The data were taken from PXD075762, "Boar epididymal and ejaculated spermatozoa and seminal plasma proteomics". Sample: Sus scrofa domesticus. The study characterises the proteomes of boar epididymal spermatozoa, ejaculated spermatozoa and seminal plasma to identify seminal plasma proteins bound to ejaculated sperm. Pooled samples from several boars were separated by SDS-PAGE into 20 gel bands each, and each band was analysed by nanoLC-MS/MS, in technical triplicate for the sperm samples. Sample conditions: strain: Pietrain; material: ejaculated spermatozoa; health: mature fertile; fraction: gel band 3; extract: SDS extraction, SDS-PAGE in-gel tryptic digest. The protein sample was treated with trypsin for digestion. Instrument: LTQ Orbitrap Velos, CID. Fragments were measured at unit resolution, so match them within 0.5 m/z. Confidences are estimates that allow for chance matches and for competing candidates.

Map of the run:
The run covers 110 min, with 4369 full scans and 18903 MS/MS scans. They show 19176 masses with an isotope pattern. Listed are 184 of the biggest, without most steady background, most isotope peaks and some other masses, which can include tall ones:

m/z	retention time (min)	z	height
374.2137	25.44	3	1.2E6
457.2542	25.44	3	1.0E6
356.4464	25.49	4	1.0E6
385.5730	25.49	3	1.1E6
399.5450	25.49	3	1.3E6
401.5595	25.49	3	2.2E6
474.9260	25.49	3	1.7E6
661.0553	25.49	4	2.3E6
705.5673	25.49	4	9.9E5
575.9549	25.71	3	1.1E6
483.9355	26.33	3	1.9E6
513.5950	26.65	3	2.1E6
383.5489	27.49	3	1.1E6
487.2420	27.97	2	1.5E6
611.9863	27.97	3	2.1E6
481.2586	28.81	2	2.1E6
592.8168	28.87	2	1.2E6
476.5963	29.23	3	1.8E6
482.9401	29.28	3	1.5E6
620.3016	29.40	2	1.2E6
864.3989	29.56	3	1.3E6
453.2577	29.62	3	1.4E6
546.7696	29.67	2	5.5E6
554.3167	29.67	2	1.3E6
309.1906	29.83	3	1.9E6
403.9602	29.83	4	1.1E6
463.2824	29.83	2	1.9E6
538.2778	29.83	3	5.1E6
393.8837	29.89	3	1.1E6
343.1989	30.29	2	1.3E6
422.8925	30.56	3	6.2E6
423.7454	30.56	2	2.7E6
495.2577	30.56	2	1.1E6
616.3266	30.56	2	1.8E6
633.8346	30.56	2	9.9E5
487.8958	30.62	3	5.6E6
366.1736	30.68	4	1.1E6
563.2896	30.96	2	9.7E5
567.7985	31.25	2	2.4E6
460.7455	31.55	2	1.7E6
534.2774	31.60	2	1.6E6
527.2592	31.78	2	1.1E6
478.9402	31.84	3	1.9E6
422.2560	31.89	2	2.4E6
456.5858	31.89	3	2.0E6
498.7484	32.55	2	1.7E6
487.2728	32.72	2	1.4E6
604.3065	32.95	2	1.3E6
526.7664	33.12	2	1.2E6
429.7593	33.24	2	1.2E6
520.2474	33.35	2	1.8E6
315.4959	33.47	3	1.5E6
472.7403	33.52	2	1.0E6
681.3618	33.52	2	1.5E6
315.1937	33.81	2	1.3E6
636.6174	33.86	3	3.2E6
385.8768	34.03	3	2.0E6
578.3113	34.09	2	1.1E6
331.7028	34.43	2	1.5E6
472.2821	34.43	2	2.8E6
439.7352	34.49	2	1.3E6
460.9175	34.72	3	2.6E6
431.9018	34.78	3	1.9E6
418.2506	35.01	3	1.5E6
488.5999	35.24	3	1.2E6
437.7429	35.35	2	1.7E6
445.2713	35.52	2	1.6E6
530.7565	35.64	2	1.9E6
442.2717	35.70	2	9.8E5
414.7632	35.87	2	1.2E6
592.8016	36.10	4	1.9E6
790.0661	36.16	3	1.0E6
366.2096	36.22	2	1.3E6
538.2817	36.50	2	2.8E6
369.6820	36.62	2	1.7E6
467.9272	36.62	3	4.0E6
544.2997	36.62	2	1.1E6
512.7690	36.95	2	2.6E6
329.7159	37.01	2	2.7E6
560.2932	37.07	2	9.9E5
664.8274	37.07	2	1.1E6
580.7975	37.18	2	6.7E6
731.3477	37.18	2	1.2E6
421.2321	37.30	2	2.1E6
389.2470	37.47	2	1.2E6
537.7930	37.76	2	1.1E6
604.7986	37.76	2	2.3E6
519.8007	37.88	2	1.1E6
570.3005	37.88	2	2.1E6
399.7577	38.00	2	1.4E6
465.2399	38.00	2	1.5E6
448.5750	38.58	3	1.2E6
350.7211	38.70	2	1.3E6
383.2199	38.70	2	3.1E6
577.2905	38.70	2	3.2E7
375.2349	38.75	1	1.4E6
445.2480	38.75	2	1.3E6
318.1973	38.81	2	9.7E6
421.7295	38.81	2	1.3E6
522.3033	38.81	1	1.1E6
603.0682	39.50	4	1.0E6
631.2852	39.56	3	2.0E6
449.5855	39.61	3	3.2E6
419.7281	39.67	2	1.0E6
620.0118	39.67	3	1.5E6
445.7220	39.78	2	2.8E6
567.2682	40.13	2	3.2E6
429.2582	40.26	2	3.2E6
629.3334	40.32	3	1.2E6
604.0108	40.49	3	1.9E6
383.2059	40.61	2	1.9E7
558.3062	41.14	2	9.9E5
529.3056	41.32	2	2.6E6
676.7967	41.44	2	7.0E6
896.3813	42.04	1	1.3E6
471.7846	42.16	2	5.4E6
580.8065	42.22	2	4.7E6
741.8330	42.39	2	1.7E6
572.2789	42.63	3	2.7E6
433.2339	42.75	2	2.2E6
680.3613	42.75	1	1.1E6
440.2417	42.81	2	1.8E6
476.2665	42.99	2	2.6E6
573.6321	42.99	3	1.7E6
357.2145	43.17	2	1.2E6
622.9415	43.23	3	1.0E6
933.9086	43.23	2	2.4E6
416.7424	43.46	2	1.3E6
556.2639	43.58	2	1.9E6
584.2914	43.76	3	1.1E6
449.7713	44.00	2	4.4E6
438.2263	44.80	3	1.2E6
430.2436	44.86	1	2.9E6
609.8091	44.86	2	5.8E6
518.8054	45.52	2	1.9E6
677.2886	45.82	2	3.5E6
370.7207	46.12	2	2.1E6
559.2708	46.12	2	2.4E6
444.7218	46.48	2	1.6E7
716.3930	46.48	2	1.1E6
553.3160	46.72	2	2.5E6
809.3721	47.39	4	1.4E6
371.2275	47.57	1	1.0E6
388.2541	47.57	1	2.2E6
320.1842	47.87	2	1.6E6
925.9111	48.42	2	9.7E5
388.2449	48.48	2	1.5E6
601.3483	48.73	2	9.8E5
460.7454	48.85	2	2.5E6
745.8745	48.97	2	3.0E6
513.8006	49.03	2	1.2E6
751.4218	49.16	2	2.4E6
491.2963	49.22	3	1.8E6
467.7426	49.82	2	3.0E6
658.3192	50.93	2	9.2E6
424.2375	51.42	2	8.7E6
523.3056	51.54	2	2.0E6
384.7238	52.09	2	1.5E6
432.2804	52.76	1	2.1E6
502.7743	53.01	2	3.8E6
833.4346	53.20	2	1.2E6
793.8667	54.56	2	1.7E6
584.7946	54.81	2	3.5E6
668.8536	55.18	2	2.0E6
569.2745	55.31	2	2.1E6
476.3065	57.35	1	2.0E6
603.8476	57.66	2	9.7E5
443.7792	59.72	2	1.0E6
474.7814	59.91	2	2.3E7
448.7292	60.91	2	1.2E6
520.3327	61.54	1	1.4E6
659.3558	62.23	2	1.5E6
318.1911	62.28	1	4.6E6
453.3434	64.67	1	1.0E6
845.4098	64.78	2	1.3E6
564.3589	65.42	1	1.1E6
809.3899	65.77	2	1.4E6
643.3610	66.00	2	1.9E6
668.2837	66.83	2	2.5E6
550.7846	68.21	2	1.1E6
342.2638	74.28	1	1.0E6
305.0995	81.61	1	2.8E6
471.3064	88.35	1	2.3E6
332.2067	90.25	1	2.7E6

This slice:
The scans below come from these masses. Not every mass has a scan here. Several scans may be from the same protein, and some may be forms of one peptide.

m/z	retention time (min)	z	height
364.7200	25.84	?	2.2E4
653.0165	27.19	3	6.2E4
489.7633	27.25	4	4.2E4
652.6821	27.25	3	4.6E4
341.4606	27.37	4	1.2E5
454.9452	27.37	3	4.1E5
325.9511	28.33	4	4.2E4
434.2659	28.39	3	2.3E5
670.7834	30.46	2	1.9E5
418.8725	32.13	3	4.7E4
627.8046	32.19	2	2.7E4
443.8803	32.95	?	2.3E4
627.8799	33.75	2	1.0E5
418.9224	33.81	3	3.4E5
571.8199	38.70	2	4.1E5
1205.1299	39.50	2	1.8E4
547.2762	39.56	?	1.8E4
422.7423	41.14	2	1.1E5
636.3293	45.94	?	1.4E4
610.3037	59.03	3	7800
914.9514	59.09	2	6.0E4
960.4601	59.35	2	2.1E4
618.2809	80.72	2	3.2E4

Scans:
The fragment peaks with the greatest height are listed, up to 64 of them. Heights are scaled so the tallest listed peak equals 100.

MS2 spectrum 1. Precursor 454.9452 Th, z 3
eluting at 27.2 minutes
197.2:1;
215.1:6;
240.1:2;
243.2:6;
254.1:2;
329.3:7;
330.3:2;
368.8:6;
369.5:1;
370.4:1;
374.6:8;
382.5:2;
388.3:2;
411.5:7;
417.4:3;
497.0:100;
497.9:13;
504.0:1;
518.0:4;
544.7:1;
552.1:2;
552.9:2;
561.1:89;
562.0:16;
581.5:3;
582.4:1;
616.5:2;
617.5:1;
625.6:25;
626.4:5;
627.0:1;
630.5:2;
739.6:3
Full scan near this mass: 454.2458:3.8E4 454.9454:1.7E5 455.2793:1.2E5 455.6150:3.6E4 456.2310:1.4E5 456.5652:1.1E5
Assigned peaks: 329.3 -> y3, 739.6 -> y7, 497.0 -> y9²⁺, 561.1 -> y10²⁺, 374.6 -> y10³⁺, 625.6 -> y11²⁺, 417.4 -> y11³⁺, 243.2 -> b2, 518.0 -> b9²⁺, 552.1 -> y10-H2O²⁺, 616.5 -> y11-H2O²⁺
Proposed peptide: LEKPRPSILPGR
Conf.: 0.90

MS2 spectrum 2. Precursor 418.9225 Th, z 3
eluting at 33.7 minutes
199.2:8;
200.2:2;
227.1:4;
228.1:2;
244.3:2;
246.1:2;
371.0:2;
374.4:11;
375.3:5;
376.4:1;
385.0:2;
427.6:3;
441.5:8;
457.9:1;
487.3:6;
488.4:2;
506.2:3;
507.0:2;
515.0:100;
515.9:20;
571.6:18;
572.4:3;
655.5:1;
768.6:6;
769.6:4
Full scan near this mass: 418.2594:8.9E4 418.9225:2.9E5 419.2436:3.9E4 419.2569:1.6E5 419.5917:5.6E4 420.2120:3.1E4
Assigned peaks: 246.1 -> y2, 374.4 -> y3, 487.3 -> y4, 515.0 -> y9²⁺, 571.6 -> y10²⁺, 227.1 -> b2, 768.6 -> b7, 441.5 -> b8²⁺, 199.2 -> a2, 488.4 -> y4 iso1, 769.6 -> b7 iso1
Proposed peptide: LIDKANLIQAR
Conf.: 0.99

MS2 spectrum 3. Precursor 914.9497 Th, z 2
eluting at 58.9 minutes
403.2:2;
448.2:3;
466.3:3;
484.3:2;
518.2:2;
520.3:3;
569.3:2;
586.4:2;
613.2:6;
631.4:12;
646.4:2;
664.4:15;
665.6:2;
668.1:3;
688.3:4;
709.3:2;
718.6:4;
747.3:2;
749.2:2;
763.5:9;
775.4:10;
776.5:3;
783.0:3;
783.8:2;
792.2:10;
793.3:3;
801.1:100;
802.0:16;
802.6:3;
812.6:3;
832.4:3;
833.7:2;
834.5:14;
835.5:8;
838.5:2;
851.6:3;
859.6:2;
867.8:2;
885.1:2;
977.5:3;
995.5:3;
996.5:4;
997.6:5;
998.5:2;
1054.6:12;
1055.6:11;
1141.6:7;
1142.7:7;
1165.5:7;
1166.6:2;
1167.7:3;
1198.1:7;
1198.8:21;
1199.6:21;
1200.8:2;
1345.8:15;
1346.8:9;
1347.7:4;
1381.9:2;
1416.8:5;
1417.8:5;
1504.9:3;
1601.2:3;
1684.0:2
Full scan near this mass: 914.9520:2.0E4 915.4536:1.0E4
Assigned peaks: 664.4 -> y6, 763.5 -> y7, 834.5 -> y8, 997.6 -> y9, 1054.6 -> y10, 1141.6 -> y11, 1198.8 -> y12, 1345.8 -> y13, 1416.8 -> y14, 801.1 -> y16²⁺, 484.3 -> b5, 631.4 -> b6, 688.3 -> b7, 775.4 -> b8, 832.4 -> b9, 995.5 -> b10, 1165.5 -> b12, 646.4 -> y6-H2O, 792.2 -> y16-H2O²⁺, 466.3 -> b5-H2O, 977.5 -> b10-H2O, 747.3 -> a8, 665.6 -> y6 iso1, 776.5 -> b8 iso1, 835.5 -> y8 iso1, 998.5 -> y9 iso1, 1166.6 -> b12 iso1, 1346.8 -> y13 iso1, 1417.8 -> y14 iso1
Proposed peptide: LDPSAFGSGYAVSETTVK
Conf.: 0.99

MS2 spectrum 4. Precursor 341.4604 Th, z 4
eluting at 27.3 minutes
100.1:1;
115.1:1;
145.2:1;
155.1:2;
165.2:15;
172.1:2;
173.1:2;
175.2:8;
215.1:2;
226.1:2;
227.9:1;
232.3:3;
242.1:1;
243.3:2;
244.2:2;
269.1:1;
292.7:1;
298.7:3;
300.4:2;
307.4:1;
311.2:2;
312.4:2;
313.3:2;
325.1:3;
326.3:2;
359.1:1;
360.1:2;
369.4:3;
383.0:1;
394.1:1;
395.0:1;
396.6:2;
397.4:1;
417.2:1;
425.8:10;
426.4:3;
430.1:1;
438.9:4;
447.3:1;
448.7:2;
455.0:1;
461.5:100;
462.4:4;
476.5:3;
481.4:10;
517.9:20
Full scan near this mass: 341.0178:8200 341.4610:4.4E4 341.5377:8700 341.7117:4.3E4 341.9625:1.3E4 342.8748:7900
Assigned peaks: 175.2 -> y1, 232.3 -> y2, 165.2 -> y3²⁺, 243.3 -> b2, 461.5 -> b8²⁺, 517.9 -> b9²⁺
Proposed peptide: LEKPRPSILPGR
Conf.: 0.99

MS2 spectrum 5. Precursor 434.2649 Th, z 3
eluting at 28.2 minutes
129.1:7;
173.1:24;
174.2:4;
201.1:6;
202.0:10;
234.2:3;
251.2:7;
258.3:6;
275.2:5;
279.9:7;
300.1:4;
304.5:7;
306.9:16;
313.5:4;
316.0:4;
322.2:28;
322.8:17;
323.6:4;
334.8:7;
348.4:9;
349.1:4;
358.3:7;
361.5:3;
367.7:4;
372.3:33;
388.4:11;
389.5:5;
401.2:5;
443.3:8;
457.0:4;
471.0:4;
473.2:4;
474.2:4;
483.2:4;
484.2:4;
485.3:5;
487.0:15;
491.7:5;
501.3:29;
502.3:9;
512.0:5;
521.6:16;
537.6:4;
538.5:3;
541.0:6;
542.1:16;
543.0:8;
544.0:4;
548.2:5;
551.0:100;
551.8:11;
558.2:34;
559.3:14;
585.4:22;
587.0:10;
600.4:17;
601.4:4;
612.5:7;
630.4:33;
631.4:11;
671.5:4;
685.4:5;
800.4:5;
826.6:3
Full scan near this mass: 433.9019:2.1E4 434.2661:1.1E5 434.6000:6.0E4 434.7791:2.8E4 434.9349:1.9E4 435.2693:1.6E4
Assigned peaks: 275.2 -> y2, 388.4 -> y3, 501.3 -> y4, 251.2 -> y4²⁺, 630.4 -> y5, 372.3 -> y6²⁺, 487.0 -> y8²⁺, 551.0 -> y9²⁺, 600.4 -> y10²⁺, 201.1 -> b2, 443.3 -> b4, 558.2 -> b5, 671.5 -> b6, 800.4 -> b7, 306.9 -> y5-H2O²⁺, 173.1 -> a2, 502.3 -> y4 iso1, 559.3 -> b5 iso1, 631.4 -> y5 iso1
Proposed peptide: TVKNDIELLKK
Conf.: 0.99

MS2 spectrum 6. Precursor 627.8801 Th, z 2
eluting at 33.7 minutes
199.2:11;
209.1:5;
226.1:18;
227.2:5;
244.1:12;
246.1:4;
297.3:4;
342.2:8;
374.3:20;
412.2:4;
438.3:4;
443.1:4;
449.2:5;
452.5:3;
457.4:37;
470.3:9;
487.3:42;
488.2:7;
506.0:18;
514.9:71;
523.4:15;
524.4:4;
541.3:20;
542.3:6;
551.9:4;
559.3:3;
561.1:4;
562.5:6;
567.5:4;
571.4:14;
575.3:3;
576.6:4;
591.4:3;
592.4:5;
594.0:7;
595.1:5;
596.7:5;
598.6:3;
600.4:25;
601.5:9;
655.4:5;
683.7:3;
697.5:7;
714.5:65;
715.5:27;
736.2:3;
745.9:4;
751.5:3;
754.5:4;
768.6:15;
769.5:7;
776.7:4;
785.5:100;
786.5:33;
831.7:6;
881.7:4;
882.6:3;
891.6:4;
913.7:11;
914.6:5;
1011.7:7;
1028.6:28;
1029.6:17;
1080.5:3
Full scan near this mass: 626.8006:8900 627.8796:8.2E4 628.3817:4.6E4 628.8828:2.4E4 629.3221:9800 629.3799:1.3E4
The same neutral mass as scan 2, in a different charge state and at about the same time. Shared peaks include scan 2's b2, b7, y2, y3, y4, y9²⁺ and y10²⁺.
Assigned peaks: 246.1 -> y2, 374.3 -> y3, 487.3 -> y4, 600.4 -> y5, 714.5 -> y6, 785.5 -> y7, 913.7 -> y8, 457.4 -> y8²⁺, 1028.6 -> y9, 514.9 -> y9²⁺, 571.4 -> y10²⁺, 227.2 -> b2, 342.2 -> b3, 470.3 -> b4, 541.3 -> b5, 655.4 -> b6, 768.6 -> b7, 1080.5 -> b10, 697.5 -> y6-NH3, 209.1 -> b2-H2O, 523.4 -> b5-H2O, 751.5 -> b7-NH3, 199.2 -> a2, 488.2 -> y4 iso1, 542.3 -> b5 iso1, 601.5 -> y5 iso1, 715.5 -> y6 iso1, 769.5 -> b7 iso1, 786.5 -> y7 iso1, 914.6 -> y8 iso1, 1029.6 -> y9 iso1
Proposed peptide: LIDKANLIQAR
Conf.: 0.99

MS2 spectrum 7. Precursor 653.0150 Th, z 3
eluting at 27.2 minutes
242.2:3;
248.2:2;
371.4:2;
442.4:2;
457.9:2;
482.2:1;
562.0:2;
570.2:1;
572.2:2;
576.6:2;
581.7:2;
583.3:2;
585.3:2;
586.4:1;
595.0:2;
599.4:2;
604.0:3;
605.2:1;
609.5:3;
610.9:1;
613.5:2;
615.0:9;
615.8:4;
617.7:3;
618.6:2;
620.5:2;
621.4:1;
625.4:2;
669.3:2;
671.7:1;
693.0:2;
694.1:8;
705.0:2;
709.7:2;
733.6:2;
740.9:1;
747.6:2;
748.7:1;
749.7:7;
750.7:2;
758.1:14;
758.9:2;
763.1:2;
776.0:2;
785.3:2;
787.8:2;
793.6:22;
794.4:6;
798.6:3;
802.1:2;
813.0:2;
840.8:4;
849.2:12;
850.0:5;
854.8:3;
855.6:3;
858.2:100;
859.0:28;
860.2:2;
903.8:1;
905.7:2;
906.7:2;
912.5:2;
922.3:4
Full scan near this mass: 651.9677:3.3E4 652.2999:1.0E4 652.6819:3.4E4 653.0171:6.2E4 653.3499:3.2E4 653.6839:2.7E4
Assigned peaks: 694.1 -> y12²⁺, 758.1 -> y13²⁺, 793.6 -> y14²⁺, 858.2 -> y15²⁺, 922.3 -> y16²⁺, 242.2 -> b2, 615.0 -> b11²⁺, 798.6 -> b14²⁺, 905.7 -> b16²⁺, 849.2 -> y15-H2O²⁺
Proposed peptide: LKEAQAC(cam)IEANRNPITK selected as M+1
Conf.: 0.98

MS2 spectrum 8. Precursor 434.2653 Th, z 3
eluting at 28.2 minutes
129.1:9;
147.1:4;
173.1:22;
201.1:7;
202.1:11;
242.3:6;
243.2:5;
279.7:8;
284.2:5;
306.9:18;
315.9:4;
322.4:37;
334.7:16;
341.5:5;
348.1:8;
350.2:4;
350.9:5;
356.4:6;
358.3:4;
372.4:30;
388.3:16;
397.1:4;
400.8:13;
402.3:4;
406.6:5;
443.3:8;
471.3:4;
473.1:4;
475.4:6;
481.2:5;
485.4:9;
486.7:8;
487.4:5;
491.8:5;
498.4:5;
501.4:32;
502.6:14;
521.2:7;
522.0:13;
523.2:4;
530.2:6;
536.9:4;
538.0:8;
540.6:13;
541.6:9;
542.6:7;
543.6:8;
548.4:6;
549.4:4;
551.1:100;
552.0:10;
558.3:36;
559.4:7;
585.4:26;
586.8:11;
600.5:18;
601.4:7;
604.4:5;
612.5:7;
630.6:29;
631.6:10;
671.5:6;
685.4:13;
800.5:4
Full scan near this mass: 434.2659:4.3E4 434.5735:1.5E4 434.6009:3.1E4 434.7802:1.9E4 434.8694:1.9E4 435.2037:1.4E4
The same precursor as scan 5 and at about the same time. Shared peaks include that scan's b7, y3, y4, y5, y6²⁺, y8²⁺, y9²⁺ and y10²⁺.
Assigned peaks: 147.1 -> y1, 388.3 -> y3, 501.4 -> y4, 630.6 -> y5, 315.9 -> y5²⁺, 372.4 -> y6²⁺, 486.7 -> y8²⁺, 551.1 -> y9²⁺, 600.5 -> y10²⁺, 201.1 -> b2, 443.3 -> b4, 558.3 -> b5, 279.7 -> b5²⁺, 671.5 -> b6, 800.5 -> b7, 129.1 -> y1-H2O, 306.9 -> y5-H2O²⁺, 173.1 -> a2, 400.8 -> b7²⁺ or y10³⁺, 559.4 -> b5 iso1, 631.6 -> y5 iso1
Proposed peptide: TVKNDIELLKK
Conf.: 0.99

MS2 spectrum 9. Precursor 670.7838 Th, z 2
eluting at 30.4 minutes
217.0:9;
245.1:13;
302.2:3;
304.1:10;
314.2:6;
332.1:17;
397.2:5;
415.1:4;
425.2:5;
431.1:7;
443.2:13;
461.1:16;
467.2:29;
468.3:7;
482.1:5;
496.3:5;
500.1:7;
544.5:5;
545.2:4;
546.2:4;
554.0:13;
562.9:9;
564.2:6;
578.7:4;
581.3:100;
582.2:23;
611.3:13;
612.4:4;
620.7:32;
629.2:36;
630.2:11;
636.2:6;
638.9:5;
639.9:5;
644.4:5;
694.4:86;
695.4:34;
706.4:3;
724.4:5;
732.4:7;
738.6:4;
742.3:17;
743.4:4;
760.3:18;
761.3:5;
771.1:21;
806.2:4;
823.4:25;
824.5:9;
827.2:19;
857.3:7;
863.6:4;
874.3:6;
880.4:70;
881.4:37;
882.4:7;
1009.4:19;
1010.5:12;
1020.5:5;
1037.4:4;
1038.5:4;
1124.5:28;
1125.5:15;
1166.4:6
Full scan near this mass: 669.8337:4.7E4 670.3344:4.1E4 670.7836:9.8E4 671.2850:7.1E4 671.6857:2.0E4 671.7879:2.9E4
Assigned peaks: 467.2 -> y3, 581.3 -> y4, 694.4 -> y5, 823.4 -> y6, 880.4 -> y7, 1009.4 -> y8, 1124.5 -> y9, 562.9 -> y9²⁺, 620.7 -> y10²⁺, 217.0 -> b2, 332.1 -> b3, 461.1 -> b4, 760.3 -> b7, 874.3 -> b8, 1037.4 -> b9, 1166.4 -> b10, 564.2 -> y4-NH3, 554.0 -> y9-H2O²⁺, 611.3 -> y10-H2O²⁺, 314.2 -> b3-H2O, 443.2 -> b4-H2O, 629.2 -> b6-H2O, 742.3 -> b7-H2O, 857.3 -> b8-NH3, 1020.5 -> b9-NH3, 304.1 -> y2 or a3, 468.3 -> y3 iso1, 582.2 -> y4 iso1, 630.2 -> b6-H2O iso1, 695.4 -> y5 iso1, 743.4 -> b7-H2O iso1, 761.3 -> b7 iso1, 824.5 -> y6 iso1, 881.4 -> y7 iso1, 1010.5 -> y8 iso1, 1125.5 -> y9 iso1
Proposed peptide: TDDEGEINYER
Conf.: 0.99

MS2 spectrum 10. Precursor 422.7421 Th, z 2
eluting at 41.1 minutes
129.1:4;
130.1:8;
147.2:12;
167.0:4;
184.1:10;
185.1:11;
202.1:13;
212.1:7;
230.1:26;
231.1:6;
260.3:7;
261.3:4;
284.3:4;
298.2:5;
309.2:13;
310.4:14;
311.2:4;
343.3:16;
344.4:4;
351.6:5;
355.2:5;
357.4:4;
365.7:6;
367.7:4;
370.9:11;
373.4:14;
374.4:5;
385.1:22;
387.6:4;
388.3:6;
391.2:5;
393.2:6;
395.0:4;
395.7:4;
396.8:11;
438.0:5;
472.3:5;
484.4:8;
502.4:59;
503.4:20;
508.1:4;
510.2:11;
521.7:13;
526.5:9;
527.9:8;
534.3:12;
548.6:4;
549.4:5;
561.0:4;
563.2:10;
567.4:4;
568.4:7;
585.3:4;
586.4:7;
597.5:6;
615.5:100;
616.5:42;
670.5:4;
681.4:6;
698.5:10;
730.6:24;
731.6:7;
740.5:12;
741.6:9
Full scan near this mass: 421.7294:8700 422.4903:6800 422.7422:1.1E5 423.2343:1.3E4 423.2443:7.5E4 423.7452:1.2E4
Assigned peaks: 147.2 -> y1, 260.3 -> y2, 373.4 -> y3, 502.4 -> y4, 615.5 -> y5, 730.6 -> y6, 230.1 -> b2, 343.3 -> b3, 472.3 -> b4, 585.3 -> b5, 698.5 -> b6, 129.1 -> y1-H2O, 484.4 -> y4-H2O, 597.5 -> y5-H2O, 212.1 -> b2-H2O, 567.4 -> b5-H2O, 568.4 -> b5-NH3, 681.4 -> b6-NH3, 202.1 -> a2, 374.4 -> y3 iso1, 503.4 -> y4 iso1, 616.5 -> y5 iso1, 731.6 -> y6 iso1
Proposed peptide: NDIELLK
Conf.: 0.99

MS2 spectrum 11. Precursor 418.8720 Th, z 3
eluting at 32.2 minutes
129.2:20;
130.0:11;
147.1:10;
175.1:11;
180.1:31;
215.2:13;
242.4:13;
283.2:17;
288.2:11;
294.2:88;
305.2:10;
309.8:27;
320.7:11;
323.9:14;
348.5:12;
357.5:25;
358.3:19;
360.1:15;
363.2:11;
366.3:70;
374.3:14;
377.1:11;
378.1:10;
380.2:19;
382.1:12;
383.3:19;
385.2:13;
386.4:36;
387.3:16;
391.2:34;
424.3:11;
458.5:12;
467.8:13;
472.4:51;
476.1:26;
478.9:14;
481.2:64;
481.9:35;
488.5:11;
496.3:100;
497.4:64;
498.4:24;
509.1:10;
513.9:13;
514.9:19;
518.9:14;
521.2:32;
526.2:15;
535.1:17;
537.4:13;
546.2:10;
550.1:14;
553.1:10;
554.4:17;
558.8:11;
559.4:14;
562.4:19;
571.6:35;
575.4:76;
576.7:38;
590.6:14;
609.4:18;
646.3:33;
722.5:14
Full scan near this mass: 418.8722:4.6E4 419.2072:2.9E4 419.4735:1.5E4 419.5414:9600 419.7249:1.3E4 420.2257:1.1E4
Assigned peaks: 147.1 -> y1, 294.2 -> y2, 496.3 -> y4, 609.4 -> y5, 305.2 -> y5²⁺, 385.2 -> y6²⁺, 571.6 -> y9²⁺, 242.4 -> b2, 646.3 -> b5, 323.9 -> b5²⁺, 380.2 -> b6²⁺, 481.2 -> b8²⁺, 129.2 -> y1-H2O, 472.4 -> b8-H2O²⁺
Proposed peptide: LKDEC(cam)LSDFK
Conf.: 0.99

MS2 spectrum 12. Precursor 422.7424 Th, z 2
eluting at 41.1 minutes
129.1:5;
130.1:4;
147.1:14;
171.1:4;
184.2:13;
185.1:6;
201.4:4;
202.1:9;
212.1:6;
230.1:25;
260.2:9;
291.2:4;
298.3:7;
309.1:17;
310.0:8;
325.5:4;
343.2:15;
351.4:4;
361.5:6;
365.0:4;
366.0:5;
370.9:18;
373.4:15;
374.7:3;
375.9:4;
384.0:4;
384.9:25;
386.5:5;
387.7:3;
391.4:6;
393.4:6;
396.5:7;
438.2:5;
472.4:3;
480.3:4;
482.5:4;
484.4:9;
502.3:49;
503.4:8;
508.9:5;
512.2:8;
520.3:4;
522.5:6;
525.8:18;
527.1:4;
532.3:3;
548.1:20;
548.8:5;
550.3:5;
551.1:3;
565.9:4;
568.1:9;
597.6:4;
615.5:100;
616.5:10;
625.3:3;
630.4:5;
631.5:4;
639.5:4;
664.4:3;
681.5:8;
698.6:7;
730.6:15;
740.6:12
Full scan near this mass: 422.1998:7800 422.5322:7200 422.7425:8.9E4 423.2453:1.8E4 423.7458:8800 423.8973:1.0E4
Same precursor as scan 10 and at about the same time. Recurring here: that scan's b2, b3, y1, y2, y3, y4, y5 and y6.
Assigned peaks: 147.1 -> y1, 260.2 -> y2, 373.4 -> y3, 502.3 -> y4, 615.5 -> y5, 730.6 -> y6, 230.1 -> b2, 343.2 -> b3, 129.1 -> y1-H2O, 212.1 -> b2-H2O, 202.1 -> a2, 503.4 -> y4 iso1, 616.5 -> y5 iso1
Proposed peptide: NDIELLK
Conf.: 0.99

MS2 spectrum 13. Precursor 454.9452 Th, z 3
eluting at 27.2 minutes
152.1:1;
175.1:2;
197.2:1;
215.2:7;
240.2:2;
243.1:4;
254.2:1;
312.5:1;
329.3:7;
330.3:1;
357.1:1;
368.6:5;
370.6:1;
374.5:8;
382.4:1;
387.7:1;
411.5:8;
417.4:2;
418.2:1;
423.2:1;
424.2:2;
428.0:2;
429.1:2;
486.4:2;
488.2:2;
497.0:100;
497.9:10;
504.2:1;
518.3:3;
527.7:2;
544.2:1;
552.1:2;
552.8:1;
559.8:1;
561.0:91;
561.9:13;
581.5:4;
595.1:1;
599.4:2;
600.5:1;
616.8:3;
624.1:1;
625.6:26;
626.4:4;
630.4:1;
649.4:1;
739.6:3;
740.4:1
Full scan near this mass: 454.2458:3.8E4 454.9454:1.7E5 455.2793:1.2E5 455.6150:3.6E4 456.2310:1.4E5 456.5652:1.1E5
The same precursor as scan 1 and at about the same time. Shared peaks include scan 1's b2, y3, y7, y9²⁺, y10²⁺, y10³⁺ and y11²⁺.
Assigned peaks: 329.3 -> y3, 739.6 -> y7, 497.0 -> y9²⁺, 561.0 -> y10²⁺, 374.5 -> y10³⁺, 625.6 -> y11²⁺, 243.1 -> b2, 552.1 -> y10-H2O²⁺, 740.4 -> y7 iso1
Proposed peptide: LEKPRPSILPGR
Conf.: 0.99

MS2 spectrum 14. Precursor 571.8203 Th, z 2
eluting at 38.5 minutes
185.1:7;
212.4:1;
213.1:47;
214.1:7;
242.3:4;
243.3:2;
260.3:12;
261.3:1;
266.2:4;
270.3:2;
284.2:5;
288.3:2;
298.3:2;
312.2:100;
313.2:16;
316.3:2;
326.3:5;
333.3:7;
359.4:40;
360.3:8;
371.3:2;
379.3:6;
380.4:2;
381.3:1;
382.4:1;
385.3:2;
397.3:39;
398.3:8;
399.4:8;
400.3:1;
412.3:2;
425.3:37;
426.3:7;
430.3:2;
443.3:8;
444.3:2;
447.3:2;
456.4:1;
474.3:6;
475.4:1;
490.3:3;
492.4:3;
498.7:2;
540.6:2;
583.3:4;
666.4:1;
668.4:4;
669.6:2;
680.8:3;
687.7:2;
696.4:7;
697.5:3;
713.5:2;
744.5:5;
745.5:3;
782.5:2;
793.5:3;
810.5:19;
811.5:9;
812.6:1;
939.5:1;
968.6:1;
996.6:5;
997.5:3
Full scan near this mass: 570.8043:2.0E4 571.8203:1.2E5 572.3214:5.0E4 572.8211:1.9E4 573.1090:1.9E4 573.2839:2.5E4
Assigned peaks: 333.3 -> y2, 447.3 -> y3, 744.5 -> y6, 583.3 -> b5, 696.4 -> b6, 810.5 -> b7, 996.6 -> b8, 793.5 -> b7-NH3, 242.3 -> a2, 371.3 -> a3, 668.4 -> a6, 697.5 -> b6 iso1, 745.5 -> y6 iso1, 811.5 -> b7 iso1, 997.5 -> b8 iso1
Proposed peptide: RLEPSLNWK
Conf.: 0.80

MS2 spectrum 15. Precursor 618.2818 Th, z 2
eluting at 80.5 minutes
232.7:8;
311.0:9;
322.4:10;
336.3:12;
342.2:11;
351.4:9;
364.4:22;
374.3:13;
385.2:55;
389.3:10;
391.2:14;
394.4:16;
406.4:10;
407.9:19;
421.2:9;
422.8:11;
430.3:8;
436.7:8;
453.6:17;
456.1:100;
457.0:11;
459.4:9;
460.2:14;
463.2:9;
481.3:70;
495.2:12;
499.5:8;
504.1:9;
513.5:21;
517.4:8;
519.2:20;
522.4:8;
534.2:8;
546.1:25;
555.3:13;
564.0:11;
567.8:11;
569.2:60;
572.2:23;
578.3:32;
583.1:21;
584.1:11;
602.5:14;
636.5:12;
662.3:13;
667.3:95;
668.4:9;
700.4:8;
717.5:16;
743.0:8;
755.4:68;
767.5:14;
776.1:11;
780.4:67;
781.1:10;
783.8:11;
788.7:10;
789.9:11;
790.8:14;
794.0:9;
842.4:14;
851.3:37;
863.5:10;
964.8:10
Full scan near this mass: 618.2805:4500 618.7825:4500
Assigned peaks: 481.3 -> y4, 667.3 -> y5, 780.4 -> y6, 851.3 -> y7, 385.2 -> b4, 456.1 -> b5, 569.2 -> b6, 755.4 -> b7, 842.4 -> b8, 463.2 -> y4-H2O, 457.0 -> b5 iso1, 668.4 -> y5 iso1
Proposed peptide: C(pyrocam)GALALWSC(cam)SK
Conf.: 0.70

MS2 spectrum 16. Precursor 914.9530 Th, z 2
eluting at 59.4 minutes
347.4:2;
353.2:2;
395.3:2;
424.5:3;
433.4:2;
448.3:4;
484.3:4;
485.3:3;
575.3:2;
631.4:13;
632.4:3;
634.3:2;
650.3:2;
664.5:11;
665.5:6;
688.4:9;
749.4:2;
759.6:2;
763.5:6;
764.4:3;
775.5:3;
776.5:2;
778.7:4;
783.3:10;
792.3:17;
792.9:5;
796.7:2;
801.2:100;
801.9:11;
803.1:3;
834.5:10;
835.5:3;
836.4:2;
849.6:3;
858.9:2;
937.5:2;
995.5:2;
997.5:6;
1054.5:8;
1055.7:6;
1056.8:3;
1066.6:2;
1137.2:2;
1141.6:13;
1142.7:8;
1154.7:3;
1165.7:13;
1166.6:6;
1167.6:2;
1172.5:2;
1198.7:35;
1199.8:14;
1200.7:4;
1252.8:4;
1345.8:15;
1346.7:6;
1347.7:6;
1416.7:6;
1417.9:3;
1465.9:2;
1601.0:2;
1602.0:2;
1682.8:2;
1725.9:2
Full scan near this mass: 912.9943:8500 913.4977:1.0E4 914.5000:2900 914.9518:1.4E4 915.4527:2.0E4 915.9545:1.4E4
Same precursor as scan 3. The peaks in common include that scan's y8, y9, y10, y11, y12, y13, y14 and y16²⁺.
Assigned peaks: 347.4 -> y3, 448.3 -> y4, 664.5 -> y6, 763.5 -> y7, 834.5 -> y8, 997.5 -> y9, 1054.5 -> y10, 1141.6 -> y11, 1198.7 -> y12, 1345.8 -> y13, 1416.7 -> y14, 1601.0 -> y16, 801.2 -> y16²⁺, 484.3 -> b5, 631.4 -> b6, 688.4 -> b7, 775.5 -> b8, 995.5 -> b10, 1066.6 -> b11, 1165.7 -> b12, 1682.8 -> b17, 792.3 -> y16-H2O²⁺, 395.3 -> b4-H2O, 632.4 -> b6 iso1, 764.4 -> y7 iso1, 776.5 -> b8 iso1, 835.5 -> y8 iso1, 1055.7 -> y10 iso1, 1142.7 -> y11 iso1, 1166.6 -> b12 iso1, 1199.8 -> y12 iso1, 1346.7 -> y13 iso1, 1417.9 -> y14 iso1, 1602.0 -> y16 iso1
Proposed peptide: LDPSAFGSGYAVSETTVK
Conf.: 0.99

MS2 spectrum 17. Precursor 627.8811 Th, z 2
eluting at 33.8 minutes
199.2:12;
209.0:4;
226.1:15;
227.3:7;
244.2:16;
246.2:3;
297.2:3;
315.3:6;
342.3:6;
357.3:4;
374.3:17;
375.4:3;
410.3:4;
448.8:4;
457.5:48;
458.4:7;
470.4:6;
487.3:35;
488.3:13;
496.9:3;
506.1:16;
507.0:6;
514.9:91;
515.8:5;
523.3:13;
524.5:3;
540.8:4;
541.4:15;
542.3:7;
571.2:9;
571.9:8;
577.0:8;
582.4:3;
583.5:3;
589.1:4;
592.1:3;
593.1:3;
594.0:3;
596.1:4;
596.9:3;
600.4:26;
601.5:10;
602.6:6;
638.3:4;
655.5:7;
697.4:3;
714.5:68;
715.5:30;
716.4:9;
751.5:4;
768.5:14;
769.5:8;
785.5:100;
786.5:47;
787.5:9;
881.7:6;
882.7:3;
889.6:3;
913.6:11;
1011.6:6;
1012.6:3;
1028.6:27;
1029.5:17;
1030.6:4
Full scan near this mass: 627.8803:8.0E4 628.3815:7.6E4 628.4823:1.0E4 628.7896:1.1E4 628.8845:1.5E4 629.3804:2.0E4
The same neutral mass as scan 2, in a different charge state and at about the same time. Recurring here: scan 2's b7, y2, y3, y4, y9²⁺ and y10²⁺.
Assigned peaks: 246.2 -> y2, 374.3 -> y3, 487.3 -> y4, 600.4 -> y5, 714.5 -> y6, 785.5 -> y7, 913.6 -> y8, 457.5 -> y8²⁺, 1028.6 -> y9, 514.9 -> y9²⁺, 571.2 -> y10²⁺, 342.3 -> b3, 541.4 -> b5, 655.5 -> b6, 768.5 -> b7, 881.7 -> b8, 582.4 -> y5-H2O, 697.4 -> y6-NH3, 1011.6 -> y9-NH3, 523.3 -> b5-H2O, 638.3 -> b6-NH3, 751.5 -> b7-NH3, 199.2 -> a2, 375.4 -> y3 iso1, 488.3 -> y4 iso1, 542.3 -> b5 iso1, 601.5 -> y5 iso1, 715.5 -> y6 iso1, 769.5 -> b7 iso1, 786.5 -> y7 iso1, 882.7 -> b8 iso1, 1012.6 -> y9-NH3 iso1, 1029.5 -> y9 iso1
Proposed peptide: LIDKANLIQAR
Conf.: 0.99

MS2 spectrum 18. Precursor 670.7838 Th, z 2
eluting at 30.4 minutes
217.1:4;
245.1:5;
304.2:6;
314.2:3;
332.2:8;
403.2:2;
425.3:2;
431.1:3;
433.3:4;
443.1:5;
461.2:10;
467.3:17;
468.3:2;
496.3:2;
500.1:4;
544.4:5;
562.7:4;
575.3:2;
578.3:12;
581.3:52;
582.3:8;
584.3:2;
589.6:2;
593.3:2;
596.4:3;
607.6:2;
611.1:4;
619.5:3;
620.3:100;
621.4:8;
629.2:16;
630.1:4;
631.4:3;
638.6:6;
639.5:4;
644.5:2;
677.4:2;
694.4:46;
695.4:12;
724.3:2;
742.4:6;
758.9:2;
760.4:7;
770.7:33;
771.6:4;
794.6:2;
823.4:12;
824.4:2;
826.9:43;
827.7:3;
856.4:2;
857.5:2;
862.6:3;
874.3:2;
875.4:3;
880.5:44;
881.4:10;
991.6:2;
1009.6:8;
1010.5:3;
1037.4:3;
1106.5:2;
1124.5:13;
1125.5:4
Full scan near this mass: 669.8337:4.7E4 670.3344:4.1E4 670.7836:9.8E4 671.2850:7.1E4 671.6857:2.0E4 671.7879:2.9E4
The same precursor as scan 9 and at about the same time. Shared peaks include scan 9's y3, y4, y5, y6, y7, y8, y9 and y10²⁺.
Assigned peaks: 467.3 -> y3, 581.3 -> y4, 694.4 -> y5, 823.4 -> y6, 880.5 -> y7, 1009.6 -> y8, 1124.5 -> y9, 620.3 -> y10²⁺, 217.1 -> b2, 332.2 -> b3, 461.2 -> b4, 760.4 -> b7, 874.3 -> b8, 1037.4 -> b9, 677.4 -> y5-NH3, 991.6 -> y8-H2O, 1106.5 -> y9-H2O, 314.2 -> b3-H2O, 443.1 -> b4-H2O, 629.2 -> b6-H2O, 742.4 -> b7-H2O, 856.4 -> b8-H2O, 433.3 -> a4, 468.3 -> y3 iso1, 582.3 -> y4 iso1, 630.1 -> b6-H2O iso1, 695.4 -> y5 iso1, 824.4 -> y6 iso1, 881.4 -> y7 iso1, 1010.5 -> y8 iso1, 1125.5 -> y9 iso1
Proposed peptide: TDDEGEINYER
Conf.: 0.99

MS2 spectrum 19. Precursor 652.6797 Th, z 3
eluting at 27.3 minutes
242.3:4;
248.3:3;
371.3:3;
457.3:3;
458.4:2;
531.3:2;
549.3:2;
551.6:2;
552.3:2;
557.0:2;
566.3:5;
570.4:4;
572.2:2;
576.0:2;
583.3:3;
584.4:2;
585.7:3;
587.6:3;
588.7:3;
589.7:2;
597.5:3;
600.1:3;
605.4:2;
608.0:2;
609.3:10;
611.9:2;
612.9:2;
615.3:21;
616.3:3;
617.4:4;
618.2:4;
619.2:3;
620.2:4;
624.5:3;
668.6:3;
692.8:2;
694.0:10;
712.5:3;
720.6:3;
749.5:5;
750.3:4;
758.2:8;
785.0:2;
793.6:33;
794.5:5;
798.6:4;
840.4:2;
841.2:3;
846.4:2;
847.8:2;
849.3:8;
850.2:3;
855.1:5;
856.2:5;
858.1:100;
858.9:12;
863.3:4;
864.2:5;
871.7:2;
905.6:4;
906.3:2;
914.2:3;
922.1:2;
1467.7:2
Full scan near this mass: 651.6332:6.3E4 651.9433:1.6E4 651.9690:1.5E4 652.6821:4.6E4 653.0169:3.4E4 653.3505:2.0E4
Assigned peaks: 248.3 -> y2, 694.0 -> y12²⁺, 758.2 -> y13²⁺, 793.6 -> y14²⁺, 858.1 -> y15²⁺, 922.1 -> y16²⁺, 242.3 -> b2, 371.3 -> b3, 570.4 -> b5, 798.6 -> b14²⁺, 855.1 -> b15²⁺, 905.6 -> b16²⁺, 849.3 -> y15-H2O²⁺, 609.3 -> y16-H2O³⁺, 552.3 -> b5-H2O, 624.5 -> b6-NH3, 615.3 -> b11²⁺ or y16³⁺
Proposed peptide: LKEAQAC(cam)IEANRNPITK
Conf.: 0.99

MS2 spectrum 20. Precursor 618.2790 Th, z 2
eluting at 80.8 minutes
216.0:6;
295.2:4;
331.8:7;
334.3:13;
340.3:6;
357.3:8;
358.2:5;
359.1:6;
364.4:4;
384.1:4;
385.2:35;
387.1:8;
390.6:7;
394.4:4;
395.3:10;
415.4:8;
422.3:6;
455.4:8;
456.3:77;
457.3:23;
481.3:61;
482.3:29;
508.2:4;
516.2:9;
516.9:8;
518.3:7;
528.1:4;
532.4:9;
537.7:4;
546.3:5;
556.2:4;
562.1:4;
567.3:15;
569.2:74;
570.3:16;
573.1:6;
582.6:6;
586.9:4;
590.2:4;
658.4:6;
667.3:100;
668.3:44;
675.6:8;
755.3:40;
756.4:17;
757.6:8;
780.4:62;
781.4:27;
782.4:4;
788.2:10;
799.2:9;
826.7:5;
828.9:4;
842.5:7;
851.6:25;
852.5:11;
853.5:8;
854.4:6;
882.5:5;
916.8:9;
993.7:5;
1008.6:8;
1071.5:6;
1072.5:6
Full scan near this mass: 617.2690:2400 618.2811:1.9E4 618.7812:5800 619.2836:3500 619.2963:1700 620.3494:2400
Assigned peaks: 394.4 -> y3, 481.3 -> y4, 667.3 -> y5, 334.3 -> y5²⁺, 780.4 -> y6, 851.6 -> y7, 518.3 -> y9²⁺, 385.2 -> b4, 456.3 -> b5, 569.2 -> b6, 755.3 -> b7, 842.5 -> b8, 1071.5 -> b10-H2O, 357.3 -> a4, 457.3 -> b5 iso1, 570.3 -> b6 iso1, 668.3 -> y5 iso1, 756.4 -> b7 iso1, 781.4 -> y6 iso1, 852.5 -> y7 iso1
Proposed peptide: C(pyrocam)GALALWSC(cam)SK
Conf.: 0.70

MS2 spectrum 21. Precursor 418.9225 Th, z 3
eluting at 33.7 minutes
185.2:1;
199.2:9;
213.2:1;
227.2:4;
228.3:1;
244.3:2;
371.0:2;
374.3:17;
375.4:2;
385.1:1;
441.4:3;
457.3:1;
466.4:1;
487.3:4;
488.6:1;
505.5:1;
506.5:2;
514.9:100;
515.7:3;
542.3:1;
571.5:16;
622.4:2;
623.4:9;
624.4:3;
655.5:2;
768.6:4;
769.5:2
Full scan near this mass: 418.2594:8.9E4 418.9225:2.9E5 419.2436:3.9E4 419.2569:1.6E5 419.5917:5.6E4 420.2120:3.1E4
Same precursor as scan 2 and at about the same time. The peaks in common include scan 2's b2, b7, b8²⁺, y3, y4, y9²⁺ and y10²⁺.
Assigned peaks: 374.3 -> y3, 487.3 -> y4, 244.3 -> y4²⁺, 514.9 -> y9²⁺, 571.5 -> y10²⁺, 227.2 -> b2, 655.5 -> b6, 768.6 -> b7, 441.4 -> b8²⁺, 199.2 -> a2, 375.4 -> y3 iso1, 769.5 -> b7 iso1
Proposed peptide: LIDKANLIQAR
Conf.: 0.99

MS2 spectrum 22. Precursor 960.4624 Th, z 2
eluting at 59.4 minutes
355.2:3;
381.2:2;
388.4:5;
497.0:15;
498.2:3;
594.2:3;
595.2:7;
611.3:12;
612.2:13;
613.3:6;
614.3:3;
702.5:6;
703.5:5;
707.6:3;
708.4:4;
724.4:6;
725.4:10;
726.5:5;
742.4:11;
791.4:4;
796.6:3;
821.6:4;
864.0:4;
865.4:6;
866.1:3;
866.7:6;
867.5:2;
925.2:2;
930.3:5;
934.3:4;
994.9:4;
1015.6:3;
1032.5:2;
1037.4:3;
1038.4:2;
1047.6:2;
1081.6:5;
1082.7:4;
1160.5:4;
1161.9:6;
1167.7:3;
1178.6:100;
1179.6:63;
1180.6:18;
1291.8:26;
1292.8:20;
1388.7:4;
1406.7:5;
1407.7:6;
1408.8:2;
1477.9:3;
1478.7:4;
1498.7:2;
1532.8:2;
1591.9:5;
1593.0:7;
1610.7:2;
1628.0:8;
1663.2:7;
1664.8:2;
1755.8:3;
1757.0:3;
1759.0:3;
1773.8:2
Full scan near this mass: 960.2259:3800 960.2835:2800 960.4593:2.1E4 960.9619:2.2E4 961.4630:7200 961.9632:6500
Assigned peaks: 388.4 -> y3, 702.5 -> y5, 865.4 -> y6, 1081.6 -> y8, 1178.6 -> y9, 1291.8 -> y10, 1406.7 -> y11, 1477.9 -> y12, 1591.9 -> y13, 796.6 -> y13²⁺, 742.4 -> b7, 1532.8 -> b13, 1160.5 -> y9-H2O, 1388.7 -> y11-H2O, 497.0 -> b5-NH3, 611.3 -> b6-H2O, 612.2 -> b6-NH3, 724.4 -> b7-H2O, 725.4 -> b7-NH3, 1037.4 -> b10-H2O, 1755.8 -> b15-H2O, 498.2 -> b5-NH3 iso1, 613.3 -> b6-NH3 iso1, 726.5 -> b7-NH3 iso1, 1082.7 -> y8 iso1, 1179.6 -> y9 iso1, 1292.8 -> y10 iso1, 1407.7 -> y11 iso1, 1478.7 -> y12 iso1
Proposed peptide: QEANADLPSEYWQIQK
Conf.: 0.99

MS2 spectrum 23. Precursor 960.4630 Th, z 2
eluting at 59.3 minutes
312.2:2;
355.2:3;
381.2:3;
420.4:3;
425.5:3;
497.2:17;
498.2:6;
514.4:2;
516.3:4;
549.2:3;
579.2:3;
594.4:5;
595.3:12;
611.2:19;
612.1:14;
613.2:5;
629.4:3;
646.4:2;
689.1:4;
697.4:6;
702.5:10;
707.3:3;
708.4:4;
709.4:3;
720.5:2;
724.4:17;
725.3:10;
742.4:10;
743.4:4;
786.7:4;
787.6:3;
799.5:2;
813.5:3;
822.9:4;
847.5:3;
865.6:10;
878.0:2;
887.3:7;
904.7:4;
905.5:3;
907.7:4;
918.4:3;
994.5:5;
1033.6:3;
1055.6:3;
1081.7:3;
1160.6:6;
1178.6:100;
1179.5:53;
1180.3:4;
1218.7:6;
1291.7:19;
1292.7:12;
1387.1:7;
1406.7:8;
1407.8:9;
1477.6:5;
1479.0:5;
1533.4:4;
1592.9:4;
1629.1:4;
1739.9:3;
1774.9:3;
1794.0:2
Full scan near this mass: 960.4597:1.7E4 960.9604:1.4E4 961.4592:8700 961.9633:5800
The same precursor as scan 22 and at about the same time. Shared peaks include scan 22's b7, y5, y6, y8, y9, y10 and y11.
Assigned peaks: 516.3 -> y4, 702.5 -> y5, 865.6 -> y6, 994.5 -> y7, 1081.7 -> y8, 1178.6 -> y9, 1291.7 -> y10, 646.4 -> y10²⁺, 1406.7 -> y11, 514.4 -> b5, 629.4 -> b6, 742.4 -> b7, 1055.6 -> b10, 1218.7 -> b11, 847.5 -> y6-H2O, 1160.6 -> y9-H2O, 1774.9 -> y15-NH3, 312.2 -> b3-NH3, 497.2 -> b5-NH3, 611.2 -> b6-H2O, 724.4 -> b7-H2O, 498.2 -> b5-NH3 iso1, 743.4 -> b7 iso1, 1179.5 -> y9 iso1, 1292.7 -> y10 iso1, 1407.8 -> y11 iso1
Proposed peptide: QEANADLPSEYWQIQK
Conf.: 0.99

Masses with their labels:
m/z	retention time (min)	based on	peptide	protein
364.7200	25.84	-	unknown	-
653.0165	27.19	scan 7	LKEAQAC(cam)IEANRNPITK selected as M+1	ODAD2
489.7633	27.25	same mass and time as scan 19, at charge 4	LKEAQAC(cam)IEANRNPITK	ODAD2
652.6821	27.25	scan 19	LKEAQAC(cam)IEANRNPITK	ODAD2
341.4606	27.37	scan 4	LEKPRPSILPGR	ODAD2
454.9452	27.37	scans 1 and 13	LEKPRPSILPGR	ODAD2
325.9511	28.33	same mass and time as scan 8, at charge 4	TVKNDIELLKK	ODAD2
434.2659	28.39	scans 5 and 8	TVKNDIELLKK	ODAD2
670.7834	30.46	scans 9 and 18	TDDEGEINYER	ODAD2
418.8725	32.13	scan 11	LKDEC(cam)LSDFK	DRC7
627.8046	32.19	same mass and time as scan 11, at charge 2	LKDEC(cam)LSDFK	DRC7
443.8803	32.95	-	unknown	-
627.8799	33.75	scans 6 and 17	LIDKANLIQAR	DRC7
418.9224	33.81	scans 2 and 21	LIDKANLIQAR	DRC7
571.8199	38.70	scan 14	RLEPSLNWK (uncertain)	ODAD2, if the peptide is right
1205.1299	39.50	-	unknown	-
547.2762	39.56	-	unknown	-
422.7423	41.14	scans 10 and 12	NDIELLK	ODAD2
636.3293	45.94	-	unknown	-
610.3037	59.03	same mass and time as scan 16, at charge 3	LDPSAFGSGYAVSETTVK	ODAD2
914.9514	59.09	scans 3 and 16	LDPSAFGSGYAVSETTVK	ODAD2
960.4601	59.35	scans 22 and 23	QEANADLPSEYWQIQK	ODAD2
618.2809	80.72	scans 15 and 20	C(pyrocam)GALALWSC(cam)SK (uncertain)	ODAD2, if the peptide is right

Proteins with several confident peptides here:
- Scans 1, 3, 4, 5, 7, 8, 9, 10, 12, 13, 16, 18, 19, 22 and 23: 7 peptides of Outer dynein arm-docking complex subunit 2 (ODAD2, A0A480NQN9). These scans cover residues 63-80, 119-135, 203-213, 279-289, 401-412 and 445-460 of its 1048 residues. Scans 14, 15 and 20 may belong here too.
- Scans 2, 6, 11, 17 and 21: 2 peptides of Dynein regulatory complex subunit 7 (DRC7, F1RF34). These scans cover residues 773-782 and 785-795 of its 875 residues.